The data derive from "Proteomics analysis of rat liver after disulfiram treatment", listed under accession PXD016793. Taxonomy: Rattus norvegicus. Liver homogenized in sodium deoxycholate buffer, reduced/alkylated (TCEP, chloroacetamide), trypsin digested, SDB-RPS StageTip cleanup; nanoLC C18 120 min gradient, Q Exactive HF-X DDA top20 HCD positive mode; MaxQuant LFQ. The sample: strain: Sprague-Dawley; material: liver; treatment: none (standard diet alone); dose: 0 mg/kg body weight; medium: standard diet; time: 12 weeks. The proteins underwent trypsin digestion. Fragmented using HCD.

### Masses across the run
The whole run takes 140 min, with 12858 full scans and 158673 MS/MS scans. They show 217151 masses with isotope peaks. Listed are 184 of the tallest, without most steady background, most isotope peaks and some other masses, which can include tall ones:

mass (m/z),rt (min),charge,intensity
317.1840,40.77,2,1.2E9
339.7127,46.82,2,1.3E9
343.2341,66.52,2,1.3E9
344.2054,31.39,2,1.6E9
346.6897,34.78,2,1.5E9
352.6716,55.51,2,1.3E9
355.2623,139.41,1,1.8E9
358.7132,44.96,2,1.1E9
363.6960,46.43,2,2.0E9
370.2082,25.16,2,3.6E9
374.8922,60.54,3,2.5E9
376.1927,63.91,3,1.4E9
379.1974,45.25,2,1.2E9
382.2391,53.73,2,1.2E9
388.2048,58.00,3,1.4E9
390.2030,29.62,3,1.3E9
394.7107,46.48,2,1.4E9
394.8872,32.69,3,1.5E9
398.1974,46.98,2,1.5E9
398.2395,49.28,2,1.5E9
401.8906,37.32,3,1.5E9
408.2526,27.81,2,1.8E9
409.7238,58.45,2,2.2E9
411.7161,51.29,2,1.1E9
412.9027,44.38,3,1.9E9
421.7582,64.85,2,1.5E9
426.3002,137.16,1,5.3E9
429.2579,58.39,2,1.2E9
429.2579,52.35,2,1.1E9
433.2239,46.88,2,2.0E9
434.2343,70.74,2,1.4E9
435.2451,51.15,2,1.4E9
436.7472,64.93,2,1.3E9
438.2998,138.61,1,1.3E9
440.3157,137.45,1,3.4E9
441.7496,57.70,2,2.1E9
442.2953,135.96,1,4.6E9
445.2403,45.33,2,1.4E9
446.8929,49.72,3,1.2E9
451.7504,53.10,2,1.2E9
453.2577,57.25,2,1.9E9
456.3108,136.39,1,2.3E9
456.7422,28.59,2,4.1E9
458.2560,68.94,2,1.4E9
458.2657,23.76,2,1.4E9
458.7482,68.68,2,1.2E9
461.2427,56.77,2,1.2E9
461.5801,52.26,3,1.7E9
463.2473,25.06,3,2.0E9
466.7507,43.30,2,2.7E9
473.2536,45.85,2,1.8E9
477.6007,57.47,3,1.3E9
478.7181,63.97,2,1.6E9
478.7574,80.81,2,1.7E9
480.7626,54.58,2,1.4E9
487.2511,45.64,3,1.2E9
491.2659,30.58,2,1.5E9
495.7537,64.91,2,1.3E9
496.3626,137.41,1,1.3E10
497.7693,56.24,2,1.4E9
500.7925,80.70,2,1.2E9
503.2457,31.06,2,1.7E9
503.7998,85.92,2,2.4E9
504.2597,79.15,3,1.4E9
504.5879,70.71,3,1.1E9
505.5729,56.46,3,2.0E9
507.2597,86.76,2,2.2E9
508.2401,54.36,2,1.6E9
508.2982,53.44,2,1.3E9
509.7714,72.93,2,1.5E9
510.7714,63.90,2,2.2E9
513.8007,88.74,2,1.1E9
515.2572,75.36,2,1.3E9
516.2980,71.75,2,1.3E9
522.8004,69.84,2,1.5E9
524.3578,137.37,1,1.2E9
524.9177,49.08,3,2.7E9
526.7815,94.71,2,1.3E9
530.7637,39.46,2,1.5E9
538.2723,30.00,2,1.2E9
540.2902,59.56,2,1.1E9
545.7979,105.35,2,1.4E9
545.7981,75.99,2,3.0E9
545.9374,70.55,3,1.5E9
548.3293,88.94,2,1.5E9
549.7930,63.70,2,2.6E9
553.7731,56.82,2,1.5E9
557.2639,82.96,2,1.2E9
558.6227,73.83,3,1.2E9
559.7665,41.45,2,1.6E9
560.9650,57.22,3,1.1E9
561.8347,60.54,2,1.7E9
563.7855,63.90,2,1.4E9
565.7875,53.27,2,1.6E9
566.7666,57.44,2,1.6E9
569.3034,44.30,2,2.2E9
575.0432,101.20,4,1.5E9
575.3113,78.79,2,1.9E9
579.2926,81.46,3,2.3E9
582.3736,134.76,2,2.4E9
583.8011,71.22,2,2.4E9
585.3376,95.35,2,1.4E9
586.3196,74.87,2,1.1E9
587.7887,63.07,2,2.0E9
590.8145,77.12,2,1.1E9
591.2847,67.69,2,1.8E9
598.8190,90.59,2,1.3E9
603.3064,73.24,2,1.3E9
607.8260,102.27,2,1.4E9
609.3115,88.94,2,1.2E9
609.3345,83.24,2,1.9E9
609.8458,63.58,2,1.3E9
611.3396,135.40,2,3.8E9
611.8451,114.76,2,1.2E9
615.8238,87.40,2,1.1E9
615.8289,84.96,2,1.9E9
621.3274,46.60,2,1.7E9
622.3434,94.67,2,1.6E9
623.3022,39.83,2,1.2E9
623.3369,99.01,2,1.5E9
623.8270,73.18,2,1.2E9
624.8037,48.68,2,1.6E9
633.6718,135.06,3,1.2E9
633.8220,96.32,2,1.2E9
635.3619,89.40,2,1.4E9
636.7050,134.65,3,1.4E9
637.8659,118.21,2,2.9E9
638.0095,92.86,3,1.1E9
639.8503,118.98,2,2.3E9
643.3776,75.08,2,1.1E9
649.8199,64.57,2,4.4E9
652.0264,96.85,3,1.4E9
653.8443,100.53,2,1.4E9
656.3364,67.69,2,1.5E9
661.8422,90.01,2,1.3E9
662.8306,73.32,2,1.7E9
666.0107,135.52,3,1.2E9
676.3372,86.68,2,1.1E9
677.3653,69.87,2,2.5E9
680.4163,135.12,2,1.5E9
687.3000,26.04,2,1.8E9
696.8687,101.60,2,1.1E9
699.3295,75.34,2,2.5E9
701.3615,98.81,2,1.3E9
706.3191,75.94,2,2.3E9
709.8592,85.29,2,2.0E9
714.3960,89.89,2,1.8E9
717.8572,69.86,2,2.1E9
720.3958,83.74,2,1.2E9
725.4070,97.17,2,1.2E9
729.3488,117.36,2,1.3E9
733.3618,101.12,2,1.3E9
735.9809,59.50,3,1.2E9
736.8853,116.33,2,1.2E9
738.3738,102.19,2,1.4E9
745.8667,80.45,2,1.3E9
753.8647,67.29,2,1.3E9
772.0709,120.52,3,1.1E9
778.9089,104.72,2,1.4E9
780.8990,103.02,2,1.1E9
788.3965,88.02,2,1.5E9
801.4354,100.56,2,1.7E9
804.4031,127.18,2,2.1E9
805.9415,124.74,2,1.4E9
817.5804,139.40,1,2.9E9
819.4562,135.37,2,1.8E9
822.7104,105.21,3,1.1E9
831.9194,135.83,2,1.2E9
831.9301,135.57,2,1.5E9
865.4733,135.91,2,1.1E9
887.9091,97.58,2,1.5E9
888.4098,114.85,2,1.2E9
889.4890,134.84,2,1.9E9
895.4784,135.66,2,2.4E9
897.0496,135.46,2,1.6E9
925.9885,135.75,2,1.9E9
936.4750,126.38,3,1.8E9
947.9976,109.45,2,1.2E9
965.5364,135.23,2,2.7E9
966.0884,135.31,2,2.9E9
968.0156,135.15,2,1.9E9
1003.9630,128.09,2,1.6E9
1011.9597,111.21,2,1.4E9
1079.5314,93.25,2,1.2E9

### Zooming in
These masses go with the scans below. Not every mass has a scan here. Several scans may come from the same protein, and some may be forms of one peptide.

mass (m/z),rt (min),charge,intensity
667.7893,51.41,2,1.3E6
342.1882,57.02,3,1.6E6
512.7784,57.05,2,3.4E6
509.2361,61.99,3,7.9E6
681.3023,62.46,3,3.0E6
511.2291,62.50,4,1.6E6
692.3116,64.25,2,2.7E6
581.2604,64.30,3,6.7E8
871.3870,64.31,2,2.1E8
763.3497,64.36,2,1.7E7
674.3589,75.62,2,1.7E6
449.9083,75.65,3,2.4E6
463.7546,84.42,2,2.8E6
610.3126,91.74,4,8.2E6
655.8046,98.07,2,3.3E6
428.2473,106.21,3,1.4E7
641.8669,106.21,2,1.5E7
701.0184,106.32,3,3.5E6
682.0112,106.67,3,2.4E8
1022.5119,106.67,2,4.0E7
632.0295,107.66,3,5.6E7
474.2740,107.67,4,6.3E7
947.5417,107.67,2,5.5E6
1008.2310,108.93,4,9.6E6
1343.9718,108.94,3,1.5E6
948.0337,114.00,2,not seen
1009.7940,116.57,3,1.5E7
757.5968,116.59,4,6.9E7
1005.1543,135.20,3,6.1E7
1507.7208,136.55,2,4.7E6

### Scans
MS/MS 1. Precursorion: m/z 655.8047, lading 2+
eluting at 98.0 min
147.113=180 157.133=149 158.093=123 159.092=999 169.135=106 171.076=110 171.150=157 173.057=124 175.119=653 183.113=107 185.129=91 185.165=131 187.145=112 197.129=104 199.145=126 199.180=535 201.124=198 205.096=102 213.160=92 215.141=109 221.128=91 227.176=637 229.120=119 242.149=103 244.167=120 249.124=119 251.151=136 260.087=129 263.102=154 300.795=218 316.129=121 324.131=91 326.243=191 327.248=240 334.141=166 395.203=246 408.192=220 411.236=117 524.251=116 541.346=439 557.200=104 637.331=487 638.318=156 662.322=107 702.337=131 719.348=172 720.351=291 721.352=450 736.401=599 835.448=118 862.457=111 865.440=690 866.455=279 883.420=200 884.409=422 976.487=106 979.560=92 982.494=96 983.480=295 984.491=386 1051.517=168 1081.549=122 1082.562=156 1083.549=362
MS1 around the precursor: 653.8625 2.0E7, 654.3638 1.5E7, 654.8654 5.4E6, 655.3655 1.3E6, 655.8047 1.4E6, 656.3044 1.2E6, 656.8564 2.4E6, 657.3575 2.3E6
Sequence: DGSWEVIEGYR
Confidence in the match: 99%
Source protein: Glutamate dehydrogenase 1, mitochondrial (Glud1, P10860)
Fragment annotation:
158.093	y1-NH3
159.092	imm W
173.057	b2
175.119	y1
260.087	b3
395.203	y3
524.251	y4
557.200	b5-H2O
637.331	y5
736.401	y6
865.440	y7
1051.517	y8

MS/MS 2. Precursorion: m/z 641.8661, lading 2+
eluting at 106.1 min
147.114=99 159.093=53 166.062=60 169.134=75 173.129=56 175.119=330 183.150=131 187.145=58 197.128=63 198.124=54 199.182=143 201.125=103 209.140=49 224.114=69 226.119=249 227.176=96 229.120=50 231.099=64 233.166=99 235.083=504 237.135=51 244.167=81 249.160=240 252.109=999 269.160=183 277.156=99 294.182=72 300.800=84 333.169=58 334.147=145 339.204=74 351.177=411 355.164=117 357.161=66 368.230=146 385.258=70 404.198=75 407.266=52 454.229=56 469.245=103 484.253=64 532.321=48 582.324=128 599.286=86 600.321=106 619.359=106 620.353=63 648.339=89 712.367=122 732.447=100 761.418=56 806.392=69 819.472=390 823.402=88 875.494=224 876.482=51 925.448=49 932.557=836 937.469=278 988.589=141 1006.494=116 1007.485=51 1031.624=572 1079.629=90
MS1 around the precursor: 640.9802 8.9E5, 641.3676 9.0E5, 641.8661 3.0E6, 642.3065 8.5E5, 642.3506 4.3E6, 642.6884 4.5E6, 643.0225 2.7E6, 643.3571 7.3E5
Sequence: NHVLSLSFPIR
Confidence in the match: 99%
Source protein: Glutamate dehydrogenase 1, mitochondrial (Glud1, P10860)
Fragment annotation:
173.129	LS-CO internal
175.119	y1
201.125	LS internal
209.140	HV-CO internal
224.114	a2
235.083	b2-NH3
237.135	HV internal
252.109	b2
333.169	b3-H2O
334.147	b3-NH3
351.177	b3
368.230	y3-NH3
385.258	y3
532.321	y4
619.359	y5
732.447	y6
819.472	y7
932.557	y8
1031.624	y9

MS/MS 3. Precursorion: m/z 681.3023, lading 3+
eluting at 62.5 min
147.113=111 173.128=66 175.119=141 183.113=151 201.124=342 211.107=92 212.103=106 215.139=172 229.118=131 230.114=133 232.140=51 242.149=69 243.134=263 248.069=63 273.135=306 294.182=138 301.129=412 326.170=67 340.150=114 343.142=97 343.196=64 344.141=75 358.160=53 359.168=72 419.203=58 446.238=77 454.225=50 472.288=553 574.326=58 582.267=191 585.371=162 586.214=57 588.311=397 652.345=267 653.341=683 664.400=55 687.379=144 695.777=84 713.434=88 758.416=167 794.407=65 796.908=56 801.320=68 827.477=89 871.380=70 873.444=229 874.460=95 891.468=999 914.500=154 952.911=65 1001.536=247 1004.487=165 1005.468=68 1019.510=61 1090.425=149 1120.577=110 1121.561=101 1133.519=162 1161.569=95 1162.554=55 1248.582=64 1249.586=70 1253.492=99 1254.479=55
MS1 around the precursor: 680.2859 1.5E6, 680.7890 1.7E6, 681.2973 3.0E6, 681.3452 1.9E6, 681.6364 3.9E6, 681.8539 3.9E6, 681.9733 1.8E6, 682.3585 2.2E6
Sequence: HYSEAATDREDDPNFFK
Confidence in the match: 90%
Source protein: Glutamate dehydrogenase 1, mitochondrial (Glud1, P10860)
Fragment annotation:
147.113	y1
273.135	a2
294.182	y2
301.129	b2
652.345	y5
695.777	b12++
801.320	b14++
871.380	y15++
952.911	y16++

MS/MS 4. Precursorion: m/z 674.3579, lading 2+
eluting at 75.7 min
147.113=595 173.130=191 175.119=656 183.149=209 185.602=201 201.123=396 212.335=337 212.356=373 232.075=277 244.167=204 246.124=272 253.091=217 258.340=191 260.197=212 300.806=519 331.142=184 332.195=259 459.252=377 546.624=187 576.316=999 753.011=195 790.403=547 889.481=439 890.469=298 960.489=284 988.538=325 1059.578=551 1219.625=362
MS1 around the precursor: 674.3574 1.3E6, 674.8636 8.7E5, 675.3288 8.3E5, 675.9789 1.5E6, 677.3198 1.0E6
Sequence: KC(cam)AVVDVPFGGAK
Confidence in the match: 99%
Source protein: Glutamate dehydrogenase 1, mitochondrial (Glud1, P10860)
Fragment annotation:
147.113	y1
201.123	y2-NH3
232.075	C(cam)A internal
331.142	C(cam)AV internal
332.195	y4
576.316	y6
790.403	y8
889.481	y9
988.538	y10
1059.578	y11
1219.625	y12

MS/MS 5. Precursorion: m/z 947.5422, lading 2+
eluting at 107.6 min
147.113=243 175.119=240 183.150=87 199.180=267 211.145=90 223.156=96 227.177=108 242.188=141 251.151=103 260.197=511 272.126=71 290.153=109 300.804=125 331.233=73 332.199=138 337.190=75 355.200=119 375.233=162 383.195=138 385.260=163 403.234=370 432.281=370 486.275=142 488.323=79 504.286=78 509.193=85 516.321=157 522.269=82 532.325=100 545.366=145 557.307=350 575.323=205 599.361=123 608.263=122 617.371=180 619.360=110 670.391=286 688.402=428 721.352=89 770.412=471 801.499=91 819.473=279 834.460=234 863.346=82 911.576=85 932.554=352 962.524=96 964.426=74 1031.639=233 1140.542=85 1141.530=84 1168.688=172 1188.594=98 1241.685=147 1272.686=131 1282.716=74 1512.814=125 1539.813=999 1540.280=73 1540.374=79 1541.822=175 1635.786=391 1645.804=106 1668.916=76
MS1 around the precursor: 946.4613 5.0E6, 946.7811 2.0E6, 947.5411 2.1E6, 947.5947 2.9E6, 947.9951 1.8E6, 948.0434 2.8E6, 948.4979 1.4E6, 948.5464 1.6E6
Relative to scan 2, the neutral mass is about 611.35 Da heavier. Recurring here: that scan's y1, y3, y4, y5, y7, y8 and y9. Shifted by that mass: scan 2's b3 to 962.524 (b8 here).
Sequence: IIKPC(cam)NHVLSLSFPIR
Confidence in the match: 99%
Source protein: Glutamate dehydrogenase 1, mitochondrial (Glud1, P10860)
Fragment annotation:
175.119	y1
199.180	a2
227.177	b2
385.260	y3
509.193	PC(cam)NH internal
516.321	y9++
532.325	y4
608.263	PC(cam)NHV internal
619.360	y5
721.352	PC(cam)NHVL internal
770.412	y13++
819.473	y7
834.460	y14++
932.554	y8
962.524	b8
1031.639	y9
1168.688	y10
1282.716	y11
1539.813	y13

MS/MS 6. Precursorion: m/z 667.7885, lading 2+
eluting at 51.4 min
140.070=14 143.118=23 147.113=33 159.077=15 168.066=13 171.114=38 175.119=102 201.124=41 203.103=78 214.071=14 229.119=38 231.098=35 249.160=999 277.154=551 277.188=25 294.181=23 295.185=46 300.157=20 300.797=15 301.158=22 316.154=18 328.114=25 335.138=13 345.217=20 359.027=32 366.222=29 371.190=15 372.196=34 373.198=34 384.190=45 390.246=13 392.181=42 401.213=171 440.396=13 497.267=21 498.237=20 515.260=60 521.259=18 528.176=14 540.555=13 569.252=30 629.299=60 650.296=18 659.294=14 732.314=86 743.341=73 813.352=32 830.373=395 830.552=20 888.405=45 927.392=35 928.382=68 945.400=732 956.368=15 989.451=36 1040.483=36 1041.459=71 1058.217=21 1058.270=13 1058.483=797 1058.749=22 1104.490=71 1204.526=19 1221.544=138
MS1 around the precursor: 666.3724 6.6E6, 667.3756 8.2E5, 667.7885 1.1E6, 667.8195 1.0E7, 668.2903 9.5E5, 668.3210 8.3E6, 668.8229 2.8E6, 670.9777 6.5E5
Sequence: TEDTGVYYC(cam)AR
Confidence in the match: 90%
Source protein: Ig-like domain-containing protein (A0ABK0LDU0)
Fragment annotation:
175.119	y1
203.103	a2
231.098	b2
328.114	b3-H2O
569.252	y4
732.314	y5
888.405	y7
989.451	y8
1104.490	y9

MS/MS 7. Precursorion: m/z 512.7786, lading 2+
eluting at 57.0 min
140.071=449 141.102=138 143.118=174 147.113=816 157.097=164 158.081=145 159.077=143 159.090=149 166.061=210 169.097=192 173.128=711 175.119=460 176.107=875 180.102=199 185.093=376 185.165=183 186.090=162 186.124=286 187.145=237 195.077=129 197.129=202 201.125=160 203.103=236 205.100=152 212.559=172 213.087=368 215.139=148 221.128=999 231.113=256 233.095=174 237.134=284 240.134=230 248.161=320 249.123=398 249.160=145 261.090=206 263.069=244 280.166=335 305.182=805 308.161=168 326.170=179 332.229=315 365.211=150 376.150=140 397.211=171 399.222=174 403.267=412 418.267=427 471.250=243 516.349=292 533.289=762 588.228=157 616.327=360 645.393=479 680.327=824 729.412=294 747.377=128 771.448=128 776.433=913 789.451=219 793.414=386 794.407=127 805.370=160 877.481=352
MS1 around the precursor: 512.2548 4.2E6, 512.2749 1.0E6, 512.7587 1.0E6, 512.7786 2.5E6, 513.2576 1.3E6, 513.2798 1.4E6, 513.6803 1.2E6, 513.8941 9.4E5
Sequence: FTMELAK(cam)K
Confidence in the match: 90%
Source protein: Glutamate dehydrogenase 1, mitochondrial (Glud1, P10860)
Fragment annotation:
147.113	y1
221.128	a2
231.113	b2-H2O
249.123	b2
332.229	y2
403.267	y3
516.349	y4
645.393	y5
776.433	y6
877.481	y7

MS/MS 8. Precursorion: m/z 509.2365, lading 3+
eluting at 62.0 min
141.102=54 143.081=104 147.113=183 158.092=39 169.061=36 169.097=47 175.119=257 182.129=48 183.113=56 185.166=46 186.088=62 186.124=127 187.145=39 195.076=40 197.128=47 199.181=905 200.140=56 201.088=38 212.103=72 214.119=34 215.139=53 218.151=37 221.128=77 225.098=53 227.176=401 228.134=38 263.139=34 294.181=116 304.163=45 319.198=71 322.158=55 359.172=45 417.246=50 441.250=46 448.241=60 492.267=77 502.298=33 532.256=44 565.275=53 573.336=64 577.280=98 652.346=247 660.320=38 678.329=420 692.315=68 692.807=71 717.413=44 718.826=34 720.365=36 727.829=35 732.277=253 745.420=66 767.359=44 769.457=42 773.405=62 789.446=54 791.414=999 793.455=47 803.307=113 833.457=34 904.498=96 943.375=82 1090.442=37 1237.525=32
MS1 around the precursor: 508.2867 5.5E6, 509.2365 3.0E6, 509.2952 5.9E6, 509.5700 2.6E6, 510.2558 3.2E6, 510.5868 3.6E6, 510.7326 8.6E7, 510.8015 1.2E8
Relative to scan 3, the neutral mass is about 516.20 Da lighter. Shared peaks include that scan's y1, y2 and y5.
Sequence: AATDREDDPNFFK
Confidence in the match: 90%
Source protein: Glutamate dehydrogenase 1, mitochondrial (Glud1, P10860)
Fragment annotation:
143.081	b2
147.113	y1
221.128	y3++
294.181	y2
441.250	y3
652.346	y5
692.315	y11++
718.826	y12-H2O++
727.829	y12++

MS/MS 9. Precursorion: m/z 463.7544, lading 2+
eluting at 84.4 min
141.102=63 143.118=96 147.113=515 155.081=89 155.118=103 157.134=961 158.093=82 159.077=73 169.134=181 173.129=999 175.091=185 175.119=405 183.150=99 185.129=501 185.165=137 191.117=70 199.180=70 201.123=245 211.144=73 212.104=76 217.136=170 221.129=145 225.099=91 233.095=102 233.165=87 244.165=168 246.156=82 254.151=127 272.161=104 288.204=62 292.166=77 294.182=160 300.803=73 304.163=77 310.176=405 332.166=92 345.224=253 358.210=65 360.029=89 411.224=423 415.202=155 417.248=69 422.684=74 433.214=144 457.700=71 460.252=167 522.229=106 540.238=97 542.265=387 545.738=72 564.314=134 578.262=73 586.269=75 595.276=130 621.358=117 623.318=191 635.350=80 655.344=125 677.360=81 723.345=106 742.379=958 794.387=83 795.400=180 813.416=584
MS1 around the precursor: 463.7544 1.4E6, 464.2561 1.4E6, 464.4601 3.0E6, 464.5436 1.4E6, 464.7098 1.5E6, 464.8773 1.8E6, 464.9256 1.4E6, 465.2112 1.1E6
Sequence: LASLMTYK
Confidence in the match: 99%
Source protein: Glutamate dehydrogenase 1, mitochondrial (Glud1, P10860)
Fragment annotation:
147.113	y1
157.134	a2
159.077	AS internal
173.129	SL-CO internal
185.129	b2
201.123	SL internal
233.095	MT internal
244.165	a3
254.151	b3-H2O
272.161	b3
292.166	y2-H2O
310.176	y2
332.166	SLM internal
411.224	y3
433.214	SLMT internal
542.265	y4
655.344	y5
742.379	y6
795.400	y7-H2O
813.416	y7

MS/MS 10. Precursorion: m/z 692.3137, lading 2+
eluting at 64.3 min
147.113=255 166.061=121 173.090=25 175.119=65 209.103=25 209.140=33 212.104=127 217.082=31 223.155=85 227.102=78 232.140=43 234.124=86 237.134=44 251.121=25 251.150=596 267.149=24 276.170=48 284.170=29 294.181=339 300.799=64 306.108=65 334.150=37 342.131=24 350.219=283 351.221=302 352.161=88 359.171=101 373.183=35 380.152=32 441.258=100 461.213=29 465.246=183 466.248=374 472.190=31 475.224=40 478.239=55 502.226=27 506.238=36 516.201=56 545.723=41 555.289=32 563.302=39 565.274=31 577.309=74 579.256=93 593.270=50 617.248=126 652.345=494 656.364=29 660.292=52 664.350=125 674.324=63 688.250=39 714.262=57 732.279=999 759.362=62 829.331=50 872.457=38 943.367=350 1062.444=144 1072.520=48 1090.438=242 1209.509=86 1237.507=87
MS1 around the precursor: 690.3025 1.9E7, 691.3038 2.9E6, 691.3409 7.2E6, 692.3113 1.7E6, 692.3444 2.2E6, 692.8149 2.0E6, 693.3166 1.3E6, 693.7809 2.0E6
Relative to scan 8, this peptide measures about 142.07 Da lighter. The peaks in common include scan 8's y1, y2 and y5.
Sequence: TDREDDPNFFK
Confidence in the match: 99%
Source protein: Glutamate dehydrogenase 1, mitochondrial (Glud1, P10860)
Fragment annotation:
147.113	y1
212.104	PN internal
217.082	b2
276.170	y2-H2O
294.181	y2
359.171	PNF internal
373.183	b3
472.190	b8++
502.226	b4
506.238	PNFF internal
516.201	DRED internal
545.723	b9++
555.289	y4
617.248	b5
652.345	y5
714.262	b6-H2O
732.279	b6
829.331	b7
943.367	b8
1062.444	a9
1090.438	b9
1209.509	a10
1237.507	b10

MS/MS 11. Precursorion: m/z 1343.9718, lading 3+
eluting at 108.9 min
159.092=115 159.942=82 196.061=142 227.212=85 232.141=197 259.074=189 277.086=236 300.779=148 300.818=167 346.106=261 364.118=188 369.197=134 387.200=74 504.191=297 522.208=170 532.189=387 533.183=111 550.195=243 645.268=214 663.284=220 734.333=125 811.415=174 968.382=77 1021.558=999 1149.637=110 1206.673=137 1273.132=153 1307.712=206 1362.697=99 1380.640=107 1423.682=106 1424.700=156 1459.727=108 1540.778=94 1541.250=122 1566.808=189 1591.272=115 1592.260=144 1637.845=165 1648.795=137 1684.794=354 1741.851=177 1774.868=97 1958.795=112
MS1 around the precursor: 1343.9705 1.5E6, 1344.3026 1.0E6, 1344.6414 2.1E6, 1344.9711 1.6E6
Sequence: EM(ox)SWIADTYASTIGHYDINAHAC(cam)VTGKPISQGGIHGR
Confidence in the match: 99%
Source protein: Glutamate dehydrogenase 1, mitochondrial (Glud1, P10860)
Fragment annotation:
159.092	imm W
232.141	y2
259.074	b2-H2O
277.086	b2
346.106	b3-H2O
364.118	b3
369.197	y3
387.200	SWI internal
532.189	b4-H2O
550.195	b4
645.268	b5-H2O
663.284	b5
811.415	y8
1021.558	y10
1149.637	y11
1206.673	y12
1273.132	y24++
1307.712	y13
1423.682	y27++
1540.778	y29++
1566.808	y15
1591.272	y30++
1637.845	y16
1648.795	y31++

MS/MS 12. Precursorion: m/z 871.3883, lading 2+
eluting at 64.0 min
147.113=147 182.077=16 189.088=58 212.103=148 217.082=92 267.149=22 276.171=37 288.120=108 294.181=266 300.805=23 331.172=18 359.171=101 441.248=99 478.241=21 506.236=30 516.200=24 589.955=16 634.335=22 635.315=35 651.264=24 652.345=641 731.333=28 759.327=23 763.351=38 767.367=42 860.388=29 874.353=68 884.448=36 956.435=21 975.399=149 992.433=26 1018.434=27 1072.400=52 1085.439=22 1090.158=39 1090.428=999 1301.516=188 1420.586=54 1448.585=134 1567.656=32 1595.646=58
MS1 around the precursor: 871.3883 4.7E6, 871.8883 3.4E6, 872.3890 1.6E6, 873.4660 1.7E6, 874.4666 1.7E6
Relative to scan 8, the neutral mass is about 216.07 Da heavier. The peaks in common include scan 8's y1, y2, y3 and y5.
Sequence: SEAATDREDDPNFFK
Confidence in the match: 99%
Source protein: Glutamate dehydrogenase 1, mitochondrial (Glud1, P10860)
Fragment annotation:
147.113	y1
189.088	a2
212.103	PN internal
217.082	b2
276.171	y2-H2O
288.120	b3
294.181	y2
359.171	PNF internal
441.248	y3
506.236	PNFF internal
516.200	DRED internal
635.315	y5-NH3
651.264	b12++
652.345	y5
731.333	b7
763.351	y13++
767.367	y6
860.388	b8
975.399	b9
1072.400	b10-H2O
1090.428	b10
1301.516	b12
1448.585	b13
1567.656	a14
1595.646	b14

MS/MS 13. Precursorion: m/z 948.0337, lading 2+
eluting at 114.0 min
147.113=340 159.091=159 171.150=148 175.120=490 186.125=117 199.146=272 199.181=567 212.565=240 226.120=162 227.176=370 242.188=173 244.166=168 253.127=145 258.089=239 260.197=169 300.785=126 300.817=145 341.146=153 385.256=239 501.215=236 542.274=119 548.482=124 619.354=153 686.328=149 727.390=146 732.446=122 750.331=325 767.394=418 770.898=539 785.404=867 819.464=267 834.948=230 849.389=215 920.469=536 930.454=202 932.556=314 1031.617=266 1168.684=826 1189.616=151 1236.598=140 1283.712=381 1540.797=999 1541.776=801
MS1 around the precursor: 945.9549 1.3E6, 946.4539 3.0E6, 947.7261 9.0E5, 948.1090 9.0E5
Relative to scan 5, this peptide measures about 0.98 Da heavier. Shared peaks include scan 5's b2, y1, y3, y5, y7, y8, y9 and y10. Shifted by that mass, divided by the ion's charge: scan 5's y11 to 1283.712, y13 to 1540.797, y13++ to 770.898, y14++ to 834.948.
Sequence: IIKPC(cam)N(deam)HVLSLSFPIR
Confidence in the match: 99%
Source protein: Glutamate dehydrogenase 1, mitochondrial (Glud1, P10860)
Fragment annotation:
175.120	y1
199.181	a2
227.176	b2
242.188	IK internal
258.089	PC(cam) internal
385.256	y3
501.215	KPC(cam)N(deam) internal
619.354	y5
727.390	b6
732.446	y6
770.898	y13++
819.464	y7
834.948	y14++
932.556	y8
1031.617	y9
1168.684	y10
1283.712	y11
1540.797	y13

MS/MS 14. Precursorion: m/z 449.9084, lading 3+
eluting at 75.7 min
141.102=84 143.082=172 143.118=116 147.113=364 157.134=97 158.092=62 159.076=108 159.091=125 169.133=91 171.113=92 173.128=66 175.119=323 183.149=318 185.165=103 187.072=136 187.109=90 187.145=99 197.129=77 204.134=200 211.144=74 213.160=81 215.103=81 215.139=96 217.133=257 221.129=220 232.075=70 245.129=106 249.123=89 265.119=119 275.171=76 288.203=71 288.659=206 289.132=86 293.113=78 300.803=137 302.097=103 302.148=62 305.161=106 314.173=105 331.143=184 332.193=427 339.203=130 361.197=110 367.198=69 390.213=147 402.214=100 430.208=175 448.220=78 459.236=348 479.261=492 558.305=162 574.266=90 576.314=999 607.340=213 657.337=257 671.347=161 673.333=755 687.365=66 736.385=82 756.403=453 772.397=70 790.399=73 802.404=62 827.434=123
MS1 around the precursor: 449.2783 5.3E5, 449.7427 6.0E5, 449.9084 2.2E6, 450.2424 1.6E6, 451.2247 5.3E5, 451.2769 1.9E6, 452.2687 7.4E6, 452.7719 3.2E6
Same neutral mass as scan 4, at another charge and at about the same time. Shared peaks include scan 4's y1, y4, y6 and y8.
Sequence: KC(cam)AVVDVPFGGAK
Confidence in the match: 99%
Source protein: Glutamate dehydrogenase 1, mitochondrial (Glud1, P10860)
Fragment annotation:
147.113	y1
275.171	y3
288.659	y6++
289.132	b2
302.148	PFG internal
331.143	C(cam)AV internal
332.193	y4
430.208	C(cam)AVV internal
459.236	b4
479.261	y5
558.305	b5
576.314	y6
673.333	b6
772.397	b7
790.399	y8

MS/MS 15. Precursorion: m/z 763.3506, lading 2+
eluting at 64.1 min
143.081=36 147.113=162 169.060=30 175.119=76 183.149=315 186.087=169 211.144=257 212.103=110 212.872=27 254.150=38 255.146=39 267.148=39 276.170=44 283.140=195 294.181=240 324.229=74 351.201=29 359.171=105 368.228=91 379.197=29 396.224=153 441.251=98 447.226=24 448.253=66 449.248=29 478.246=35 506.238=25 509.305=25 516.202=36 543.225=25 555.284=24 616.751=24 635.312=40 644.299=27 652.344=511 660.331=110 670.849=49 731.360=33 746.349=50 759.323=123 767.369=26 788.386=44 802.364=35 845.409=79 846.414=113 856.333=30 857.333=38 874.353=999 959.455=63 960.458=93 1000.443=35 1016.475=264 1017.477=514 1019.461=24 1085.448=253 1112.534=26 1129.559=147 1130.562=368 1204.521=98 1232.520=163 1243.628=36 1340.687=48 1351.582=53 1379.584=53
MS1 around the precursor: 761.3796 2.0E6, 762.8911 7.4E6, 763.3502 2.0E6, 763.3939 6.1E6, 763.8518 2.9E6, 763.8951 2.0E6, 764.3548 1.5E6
Same neutral mass as scan 8, in a different charge state, but 2 min later. Recurring here: scan 8's b2, y1, y2, y3 and y5.
Sequence: AATDREDDPNFFK
Confidence in the match: 99%
Source protein: Glutamate dehydrogenase 1, mitochondrial (Glud1, P10860)
Fragment annotation:
143.081	b2
147.113	y1
276.170	y2-H2O
294.181	y2
359.171	PNF internal
441.251	y3
506.238	PNFF internal
516.202	DRED internal
543.225	b10++
555.284	y4
616.751	b11++
635.312	y5-NH3
644.299	b6
652.344	y5
759.323	b7
767.369	y6
856.333	b8-H2O
857.333	b8-NH3
874.353	b8
1085.448	b10
1204.521	a11
1232.520	b11
1351.582	a12
1379.584	b12

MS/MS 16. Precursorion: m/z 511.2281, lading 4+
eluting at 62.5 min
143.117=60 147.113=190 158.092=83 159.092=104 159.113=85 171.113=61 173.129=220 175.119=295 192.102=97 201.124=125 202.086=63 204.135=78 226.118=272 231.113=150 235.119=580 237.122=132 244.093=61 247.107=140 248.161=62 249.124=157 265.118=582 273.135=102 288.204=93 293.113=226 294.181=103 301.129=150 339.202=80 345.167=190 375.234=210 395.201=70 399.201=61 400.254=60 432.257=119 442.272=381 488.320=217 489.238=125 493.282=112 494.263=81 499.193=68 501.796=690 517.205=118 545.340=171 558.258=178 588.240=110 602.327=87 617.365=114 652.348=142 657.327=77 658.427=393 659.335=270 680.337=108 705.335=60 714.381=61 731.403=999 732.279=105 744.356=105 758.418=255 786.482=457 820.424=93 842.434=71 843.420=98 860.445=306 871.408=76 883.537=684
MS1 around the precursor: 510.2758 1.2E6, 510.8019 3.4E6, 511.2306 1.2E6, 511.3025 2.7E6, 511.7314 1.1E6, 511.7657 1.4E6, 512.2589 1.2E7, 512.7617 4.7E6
Same neutral mass as scan 3, at another charge and at about the same time. The peaks in common include scan 3's b2, y1, y2 and y5.
Sequence: HYSEAATDREDDPNFFK
Confidence in the match: 90%
Source protein: Glutamate dehydrogenase 1, mitochondrial (Glud1, P10860)
Fragment annotation:
147.113	y1
273.135	a2
294.181	y2
301.129	b2
499.193	b4-H2O
517.205	b4
588.240	b5
652.348	y5
Probably mixed in: HPQLLSGIR [z=2] - y1 175.119, b2 235.119, y2 288.204, y4 432.257, y5 545.340, y6 658.427, y7 786.482, y8 883.537

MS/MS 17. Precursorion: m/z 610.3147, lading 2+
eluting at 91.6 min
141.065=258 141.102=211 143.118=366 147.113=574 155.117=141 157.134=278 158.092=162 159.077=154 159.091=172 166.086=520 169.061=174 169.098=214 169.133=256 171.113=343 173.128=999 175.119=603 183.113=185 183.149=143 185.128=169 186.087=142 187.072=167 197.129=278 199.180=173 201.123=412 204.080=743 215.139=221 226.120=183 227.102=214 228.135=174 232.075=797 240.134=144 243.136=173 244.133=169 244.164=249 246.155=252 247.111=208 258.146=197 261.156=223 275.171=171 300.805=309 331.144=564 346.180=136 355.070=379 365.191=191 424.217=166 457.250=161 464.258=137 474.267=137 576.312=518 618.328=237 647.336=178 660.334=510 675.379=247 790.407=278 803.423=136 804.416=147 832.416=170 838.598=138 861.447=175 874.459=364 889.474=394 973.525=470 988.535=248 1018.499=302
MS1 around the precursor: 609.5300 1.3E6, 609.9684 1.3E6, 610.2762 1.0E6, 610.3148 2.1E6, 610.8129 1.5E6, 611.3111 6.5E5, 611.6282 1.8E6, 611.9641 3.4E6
Compared with scan 4, this peptide measures about 128.09 Da lighter. The peaks in common include scan 4's y1, y6, y8, y9 and y10.
Sequence: C(cam)AVVDVPFGGAK
Confidence in the match: 90%
Source protein: Glutamate dehydrogenase 1, mitochondrial (Glud1, P10860)
Fragment annotation:
147.113	y1
186.087	GGA internal
201.123	y2-NH3
204.080	a2
232.075	b2
258.146	y3-NH3
275.171	y3
331.144	b3
576.312	y6
675.379	y7
790.407	y8
889.474	y9
988.535	y10

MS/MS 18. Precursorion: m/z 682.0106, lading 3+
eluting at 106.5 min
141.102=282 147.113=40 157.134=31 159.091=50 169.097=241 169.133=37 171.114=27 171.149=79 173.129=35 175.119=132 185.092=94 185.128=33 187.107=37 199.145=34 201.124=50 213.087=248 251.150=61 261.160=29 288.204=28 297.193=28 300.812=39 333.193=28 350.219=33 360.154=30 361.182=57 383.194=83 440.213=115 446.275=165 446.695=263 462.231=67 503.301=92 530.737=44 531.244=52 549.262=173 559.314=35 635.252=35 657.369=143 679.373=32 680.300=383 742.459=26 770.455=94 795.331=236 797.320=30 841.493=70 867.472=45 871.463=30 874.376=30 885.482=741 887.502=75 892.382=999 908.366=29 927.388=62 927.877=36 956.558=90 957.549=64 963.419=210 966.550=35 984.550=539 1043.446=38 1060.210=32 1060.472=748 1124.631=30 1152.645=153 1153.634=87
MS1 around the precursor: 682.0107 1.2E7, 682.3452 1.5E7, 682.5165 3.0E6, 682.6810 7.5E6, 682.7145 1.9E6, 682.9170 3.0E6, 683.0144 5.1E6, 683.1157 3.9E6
Sequence: KGFIGPGIDVPAPDMSTGER
Confidence in the match: 99%
Source protein: Glutamate dehydrogenase 1, mitochondrial (Glud1, P10860)
Fragment annotation:
169.097	b2-NH3
171.114	IG internal
175.119	y1
185.092	PD-CO internal
213.087	PD internal
261.160	FI internal
333.193	b3
361.182	y3
383.194	PGID internal
446.275	b4
446.695	y8++
462.231	y4
503.301	b5
530.737	y10++
531.244	y10++ isotope
549.262	y5
657.369	b7
680.300	y6
742.459	a8
770.455	b8
795.331	y7
867.472	b9-H2O
874.376	y8-H2O
885.482	b9
892.382	y8
956.558	a10
963.419	y9
984.550	b10
1043.446	y10-NH3
1060.472	y10
1152.645	b12

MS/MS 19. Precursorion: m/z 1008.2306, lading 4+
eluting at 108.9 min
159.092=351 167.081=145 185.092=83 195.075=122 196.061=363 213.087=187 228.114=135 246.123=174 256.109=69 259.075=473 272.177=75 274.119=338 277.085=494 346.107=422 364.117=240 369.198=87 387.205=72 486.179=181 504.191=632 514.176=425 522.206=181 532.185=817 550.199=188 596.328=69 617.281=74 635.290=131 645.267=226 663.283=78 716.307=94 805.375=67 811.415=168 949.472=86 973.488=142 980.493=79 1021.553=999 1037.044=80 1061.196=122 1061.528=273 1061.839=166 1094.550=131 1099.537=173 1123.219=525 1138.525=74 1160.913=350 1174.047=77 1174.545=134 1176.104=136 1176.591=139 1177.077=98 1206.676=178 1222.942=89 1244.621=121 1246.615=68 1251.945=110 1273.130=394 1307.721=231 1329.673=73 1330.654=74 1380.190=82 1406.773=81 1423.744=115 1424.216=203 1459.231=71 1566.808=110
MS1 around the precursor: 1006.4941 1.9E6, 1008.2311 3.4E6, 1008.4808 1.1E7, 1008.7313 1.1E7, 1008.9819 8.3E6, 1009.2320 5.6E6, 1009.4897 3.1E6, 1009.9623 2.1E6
The same neutral mass as scan 11, in a different charge state and at about the same time. The peaks in common include scan 11's b5, y3, y8, y10, y12, y13, y15 and y24++.
Sequence: EM(ox)SWIADTYASTIGHYDINAHAC(cam)VTGKPISQGGIHGR
Confidence in the match: 99%
Source protein: Glutamate dehydrogenase 1, mitochondrial (Glud1, P10860)
Fragment annotation:
159.092	imm W
213.087	b2-CH4SO
246.123	SW-CO internal
256.109	SW-H2O internal
259.075	b2-H2O
274.119	SW internal
277.085	b2
346.107	b3-H2O
364.117	b3
369.198	y3
387.205	SWI internal
522.206	a4
532.185	b4-H2O
550.199	b4
596.328	y6
635.290	a5
645.267	b5-H2O
663.283	b5
716.307	b6-H2O
811.415	y8
949.472	y27+++
980.493	y19++
1021.553	y10
1037.044	y20++
1061.196	y30+++
1061.528	y30+++ isotope
1094.550	y21++
1099.537	y31+++
1123.219	y32+++
1160.913	y33+++
1176.104	y22++
1206.676	y12
1222.942	y34+++
1244.621	y23++
1251.945	y35+++
1273.130	y24++
1307.721	y13
1329.673	y25++
1380.190	y26++
1406.773	y14
1459.231	y28++
1566.808	y15

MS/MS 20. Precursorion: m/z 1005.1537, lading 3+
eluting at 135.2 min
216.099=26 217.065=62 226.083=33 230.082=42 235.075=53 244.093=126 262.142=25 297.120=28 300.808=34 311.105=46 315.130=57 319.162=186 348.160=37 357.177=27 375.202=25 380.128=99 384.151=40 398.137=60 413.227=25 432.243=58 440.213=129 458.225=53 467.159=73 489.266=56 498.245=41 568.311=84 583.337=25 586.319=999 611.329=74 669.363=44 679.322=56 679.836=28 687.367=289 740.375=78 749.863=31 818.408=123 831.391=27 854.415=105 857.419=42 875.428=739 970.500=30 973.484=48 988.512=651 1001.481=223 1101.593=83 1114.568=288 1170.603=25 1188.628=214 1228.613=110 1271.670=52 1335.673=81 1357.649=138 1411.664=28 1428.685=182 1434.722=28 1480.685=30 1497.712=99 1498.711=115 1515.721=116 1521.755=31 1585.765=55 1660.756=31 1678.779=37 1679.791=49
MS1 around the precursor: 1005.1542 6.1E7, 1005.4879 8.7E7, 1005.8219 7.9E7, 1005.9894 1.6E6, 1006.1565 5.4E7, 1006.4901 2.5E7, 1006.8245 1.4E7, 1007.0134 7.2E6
Sequence: GVFHGIENFINEASYM(ox)SILGMTPGLGDK
Confidence in the match: 99%
Source protein: Glutamate dehydrogenase 1, mitochondrial (Glud1, P10860)
Fragment annotation:
216.099	EN-CO internal
217.065	M(ox)S-H2O internal
226.083	EN-H2O internal
235.075	M(ox)S internal
244.093	EN internal
262.142	y2
297.120	NEA-H2O internal
311.105	YM(ox) internal
315.130	NEA internal
319.162	y3
348.160	M(ox)SI internal
357.177	IEN internal
375.202	NFI internal
380.128	SYM(ox)-H2O internal
398.137	SYM(ox) internal
432.243	y4
440.213	PGLGD internal
489.266	y5
498.245	b5
568.311	y6-H2O
583.337	a6
586.319	y6
611.329	b6
669.363	y7-H2O
679.322	b12++
687.367	y7
740.375	b7
749.863	y14++
818.408	y8
831.391	b15-NH3++
854.415	b8
857.419	y9-H2O
875.428	y9
970.500	y10-H2O
973.484	a9
988.512	y10
1001.481	b9
1101.593	y11
1114.568	b10
1170.603	y12-H2O
1188.628	y12
1228.613	b11
1271.670	y13-CH4SO
1335.673	y13
1357.649	b12
1411.664	b13-NH3
1428.685	b13
1434.722	y14-CH4SO
1497.712	b14-H2O
1498.711	y14
1515.721	b14
1521.755	y15-CH4SO
1585.765	y15
1660.756	b15-H2O
1678.779	b15
1679.791	b15 isotope

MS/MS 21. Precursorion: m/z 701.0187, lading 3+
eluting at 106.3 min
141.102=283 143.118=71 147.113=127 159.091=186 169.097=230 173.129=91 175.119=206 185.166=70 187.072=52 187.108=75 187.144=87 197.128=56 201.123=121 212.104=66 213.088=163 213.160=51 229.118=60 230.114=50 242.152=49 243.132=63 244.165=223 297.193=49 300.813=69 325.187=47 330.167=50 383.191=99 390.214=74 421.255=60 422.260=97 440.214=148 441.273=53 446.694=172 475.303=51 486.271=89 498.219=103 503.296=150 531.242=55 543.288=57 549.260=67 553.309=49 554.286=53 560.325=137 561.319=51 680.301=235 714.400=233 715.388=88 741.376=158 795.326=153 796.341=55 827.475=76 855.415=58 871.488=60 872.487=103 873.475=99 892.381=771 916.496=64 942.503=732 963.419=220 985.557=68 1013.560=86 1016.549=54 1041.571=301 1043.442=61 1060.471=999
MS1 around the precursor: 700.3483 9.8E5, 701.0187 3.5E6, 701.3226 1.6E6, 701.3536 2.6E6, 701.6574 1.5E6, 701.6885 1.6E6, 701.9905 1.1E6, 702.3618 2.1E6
Sequence: K(cam)GFIGPGIDVPAPDMSTGER
Confidence in the match: 45%
Competing matches: (cam)-KGFIGPGIDVPAPDMSTGER, 30%; none of these, 25%
Source protein: Glutamate dehydrogenase 1, mitochondrial (Glud1, P10860), if the peptide is right
Fragment annotation under the best match:
141.102	PA-CO internal
169.097	PA internal
175.119	y1
187.072	GE internal
197.128	VP internal
201.123	ID-CO internal
212.104	GPG internal
213.088	PD internal
229.118	ID internal
325.187	IGPG internal
383.191	PGID internal
390.214	b3
446.694	y8++
475.303	a4
486.271	b4-NH3
503.296	b4
543.288	b5-NH3
549.260	y5
680.301	y6
795.326	y7
827.475	b8
892.381	y8
942.503	b9
963.419	y9
1041.571	b10
1043.442	y10-NH3
1060.471	y10

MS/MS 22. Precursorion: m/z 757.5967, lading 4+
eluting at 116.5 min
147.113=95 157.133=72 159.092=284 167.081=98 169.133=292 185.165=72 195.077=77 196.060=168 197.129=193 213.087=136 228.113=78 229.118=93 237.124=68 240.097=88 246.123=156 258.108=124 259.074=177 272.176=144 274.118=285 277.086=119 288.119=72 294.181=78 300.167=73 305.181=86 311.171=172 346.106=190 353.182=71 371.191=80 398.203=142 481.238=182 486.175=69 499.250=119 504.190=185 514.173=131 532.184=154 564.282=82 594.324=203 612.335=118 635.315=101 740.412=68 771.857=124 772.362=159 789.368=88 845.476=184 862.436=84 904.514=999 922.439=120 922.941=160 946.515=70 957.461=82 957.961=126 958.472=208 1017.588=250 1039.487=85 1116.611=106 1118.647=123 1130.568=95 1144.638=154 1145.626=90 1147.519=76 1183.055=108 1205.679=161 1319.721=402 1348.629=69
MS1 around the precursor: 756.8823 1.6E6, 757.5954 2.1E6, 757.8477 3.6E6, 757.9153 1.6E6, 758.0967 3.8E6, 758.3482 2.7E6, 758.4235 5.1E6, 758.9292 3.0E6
Against scan 19, this peptide measures about 1002.54 Da lighter. Recurring here: scan 19's b2. Moved by the same mass, divided by the ion's charge: that scan's y13 to 305.181 (y3 here), y15 to 564.282 (y5 here), y24++ to 771.857 (y14++ here), y28++ to 957.961 (y18++ here).
Sequence: EM(ox)SWIADTYASTIGHYDINAHAC(cam)VTGK
Confidence in the match: 99%
Source protein: Glutamate dehydrogenase 1, mitochondrial (Glud1, P10860)
Fragment annotation:
147.113	y1
159.092	imm W
213.087	b2-CH4SO
259.074	b2-H2O
277.086	b2
288.119	ADT internal
305.181	y3
346.106	b3-H2O
532.184	b4-H2O
564.282	y5
635.315	y6
771.857	y14++
772.362	y14++ isotope
922.439	y17++
922.941	y17++ isotope
957.461	y9
957.961	y18++
1039.487	y19++
1147.519	y21++
1183.055	y22++
1348.629	y12

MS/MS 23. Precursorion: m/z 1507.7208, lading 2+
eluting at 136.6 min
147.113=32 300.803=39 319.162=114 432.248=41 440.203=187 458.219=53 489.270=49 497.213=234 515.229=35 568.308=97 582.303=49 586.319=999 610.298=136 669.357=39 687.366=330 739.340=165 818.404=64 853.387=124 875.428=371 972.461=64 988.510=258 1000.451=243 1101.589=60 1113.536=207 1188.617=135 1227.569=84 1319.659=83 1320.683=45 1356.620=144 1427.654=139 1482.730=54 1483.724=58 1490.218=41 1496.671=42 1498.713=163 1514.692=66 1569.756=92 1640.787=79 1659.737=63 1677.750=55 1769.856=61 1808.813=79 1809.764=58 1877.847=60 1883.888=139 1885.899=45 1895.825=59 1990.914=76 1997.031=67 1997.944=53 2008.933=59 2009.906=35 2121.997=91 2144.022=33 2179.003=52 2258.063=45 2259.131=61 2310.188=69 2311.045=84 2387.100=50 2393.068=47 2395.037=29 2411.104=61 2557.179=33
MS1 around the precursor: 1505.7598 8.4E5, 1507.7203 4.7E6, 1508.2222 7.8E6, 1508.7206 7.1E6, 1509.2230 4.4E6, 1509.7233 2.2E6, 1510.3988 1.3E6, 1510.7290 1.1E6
Sequence: GVFH(ox)GIENFINEASYMSILGMTPGLGDK selected as M+1
Confidence in the match: 99%
Source protein: Glutamate dehydrogenase 1, mitochondrial (Glud1, P10860)
Fragment annotation:
147.113	y1
319.162	y3
432.248	y4
489.270	y5
568.308	y6-H2O
586.319	y6
669.357	y7-H2O
687.366	y7
818.404	y8
853.387	b8-NH3
875.428	y9
988.510	y10
1000.451	b9-NH3
1101.589	y11
1113.536	b10-NH3
1188.617	y12
1227.569	b11-NH3
1319.659	y13
1356.620	b12-NH3
1427.654	b13-NH3
1482.730	y14
1483.724	y14 isotope
1498.713	precursor-NH3++
1514.692	b14-NH3
1569.756	y15
1640.787	y16
1677.750	b15-NH3
1769.856	y17
1808.813	b16-NH3
1883.888	y18
1895.825	b17-NH3
2008.933	b18-NH3
2121.997	b19-NH3
2144.022	y20
2179.003	b20-NH3
2258.063	y21
2387.100	y22
2411.104	b22-NH3

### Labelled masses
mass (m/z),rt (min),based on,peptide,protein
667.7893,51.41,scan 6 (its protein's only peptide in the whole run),TEDTGVYYC(cam)AR,Ig-like domain-containing protein (A0ABK0LDU0) (rests on one peptide)
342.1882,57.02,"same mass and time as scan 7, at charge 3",FTMELAK(cam)K,Glud1
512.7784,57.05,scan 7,FTMELAK(cam)K,Glud1
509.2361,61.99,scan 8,AATDREDDPNFFK,Glud1
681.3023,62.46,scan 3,HYSEAATDREDDPNFFK,Glud1
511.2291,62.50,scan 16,HYSEAATDREDDPNFFK,Glud1
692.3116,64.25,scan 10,TDREDDPNFFK,Glud1
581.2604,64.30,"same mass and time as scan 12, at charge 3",SEAATDREDDPNFFK,Glud1
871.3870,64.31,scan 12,SEAATDREDDPNFFK,Glud1
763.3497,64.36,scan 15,AATDREDDPNFFK,Glud1
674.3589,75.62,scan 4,KC(cam)AVVDVPFGGAK,Glud1
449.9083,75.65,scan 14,KC(cam)AVVDVPFGGAK,Glud1
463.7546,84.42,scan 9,LASLMTYK,Glud1
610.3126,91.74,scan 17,C(cam)AVVDVPFGGAK,Glud1
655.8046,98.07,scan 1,DGSWEVIEGYR,Glud1
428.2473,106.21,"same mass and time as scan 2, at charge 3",NHVLSLSFPIR,Glud1
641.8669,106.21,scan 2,NHVLSLSFPIR,Glud1
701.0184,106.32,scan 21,K(cam)GFIGPGIDVPAPDMSTGER (only a guess),"Glud1, if the peptide is right"
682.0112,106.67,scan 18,KGFIGPGIDVPAPDMSTGER,Glud1
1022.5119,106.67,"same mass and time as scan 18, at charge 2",KGFIGPGIDVPAPDMSTGER,Glud1
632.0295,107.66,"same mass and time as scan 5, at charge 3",IIKPC(cam)NHVLSLSFPIR,Glud1
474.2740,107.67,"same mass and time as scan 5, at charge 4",IIKPC(cam)NHVLSLSFPIR,Glud1
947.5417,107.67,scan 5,IIKPC(cam)NHVLSLSFPIR,Glud1
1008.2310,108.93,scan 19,EM(ox)SWIADTYASTIGHYDINAHAC(cam)VTGKPISQGGIHGR,Glud1
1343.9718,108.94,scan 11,EM(ox)SWIADTYASTIGHYDINAHAC(cam)VTGKPISQGGIHGR,Glud1
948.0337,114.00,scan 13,IIKPC(cam)N(deam)HVLSLSFPIR,Glud1
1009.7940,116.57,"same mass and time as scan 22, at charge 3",EM(ox)SWIADTYASTIGHYDINAHAC(cam)VTGK,Glud1
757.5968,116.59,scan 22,EM(ox)SWIADTYASTIGHYDINAHAC(cam)VTGK,Glud1
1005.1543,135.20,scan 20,GVFHGIENFINEASYM(ox)SILGMTPGLGDK,Glud1
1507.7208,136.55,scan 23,GVFH(ox)GIENFINEASYMSILGMTPGLGDK selected as M+1,Glud1

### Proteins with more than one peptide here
- Scans 1, 2, 3, 4, 5, 7, 8, 9, 10, 11, 12, 13, 14, 15, 16, 17, 18, 19, 20, 22 and 23: 15 peptides of Glutamate dehydrogenase 1, mitochondrial (Glud1, P10860). These scans cover residues 52-68, 108-123, 126-136, 164-183, 205-268 and 275-302 of its 558 residues. Scan 21 may belong here too.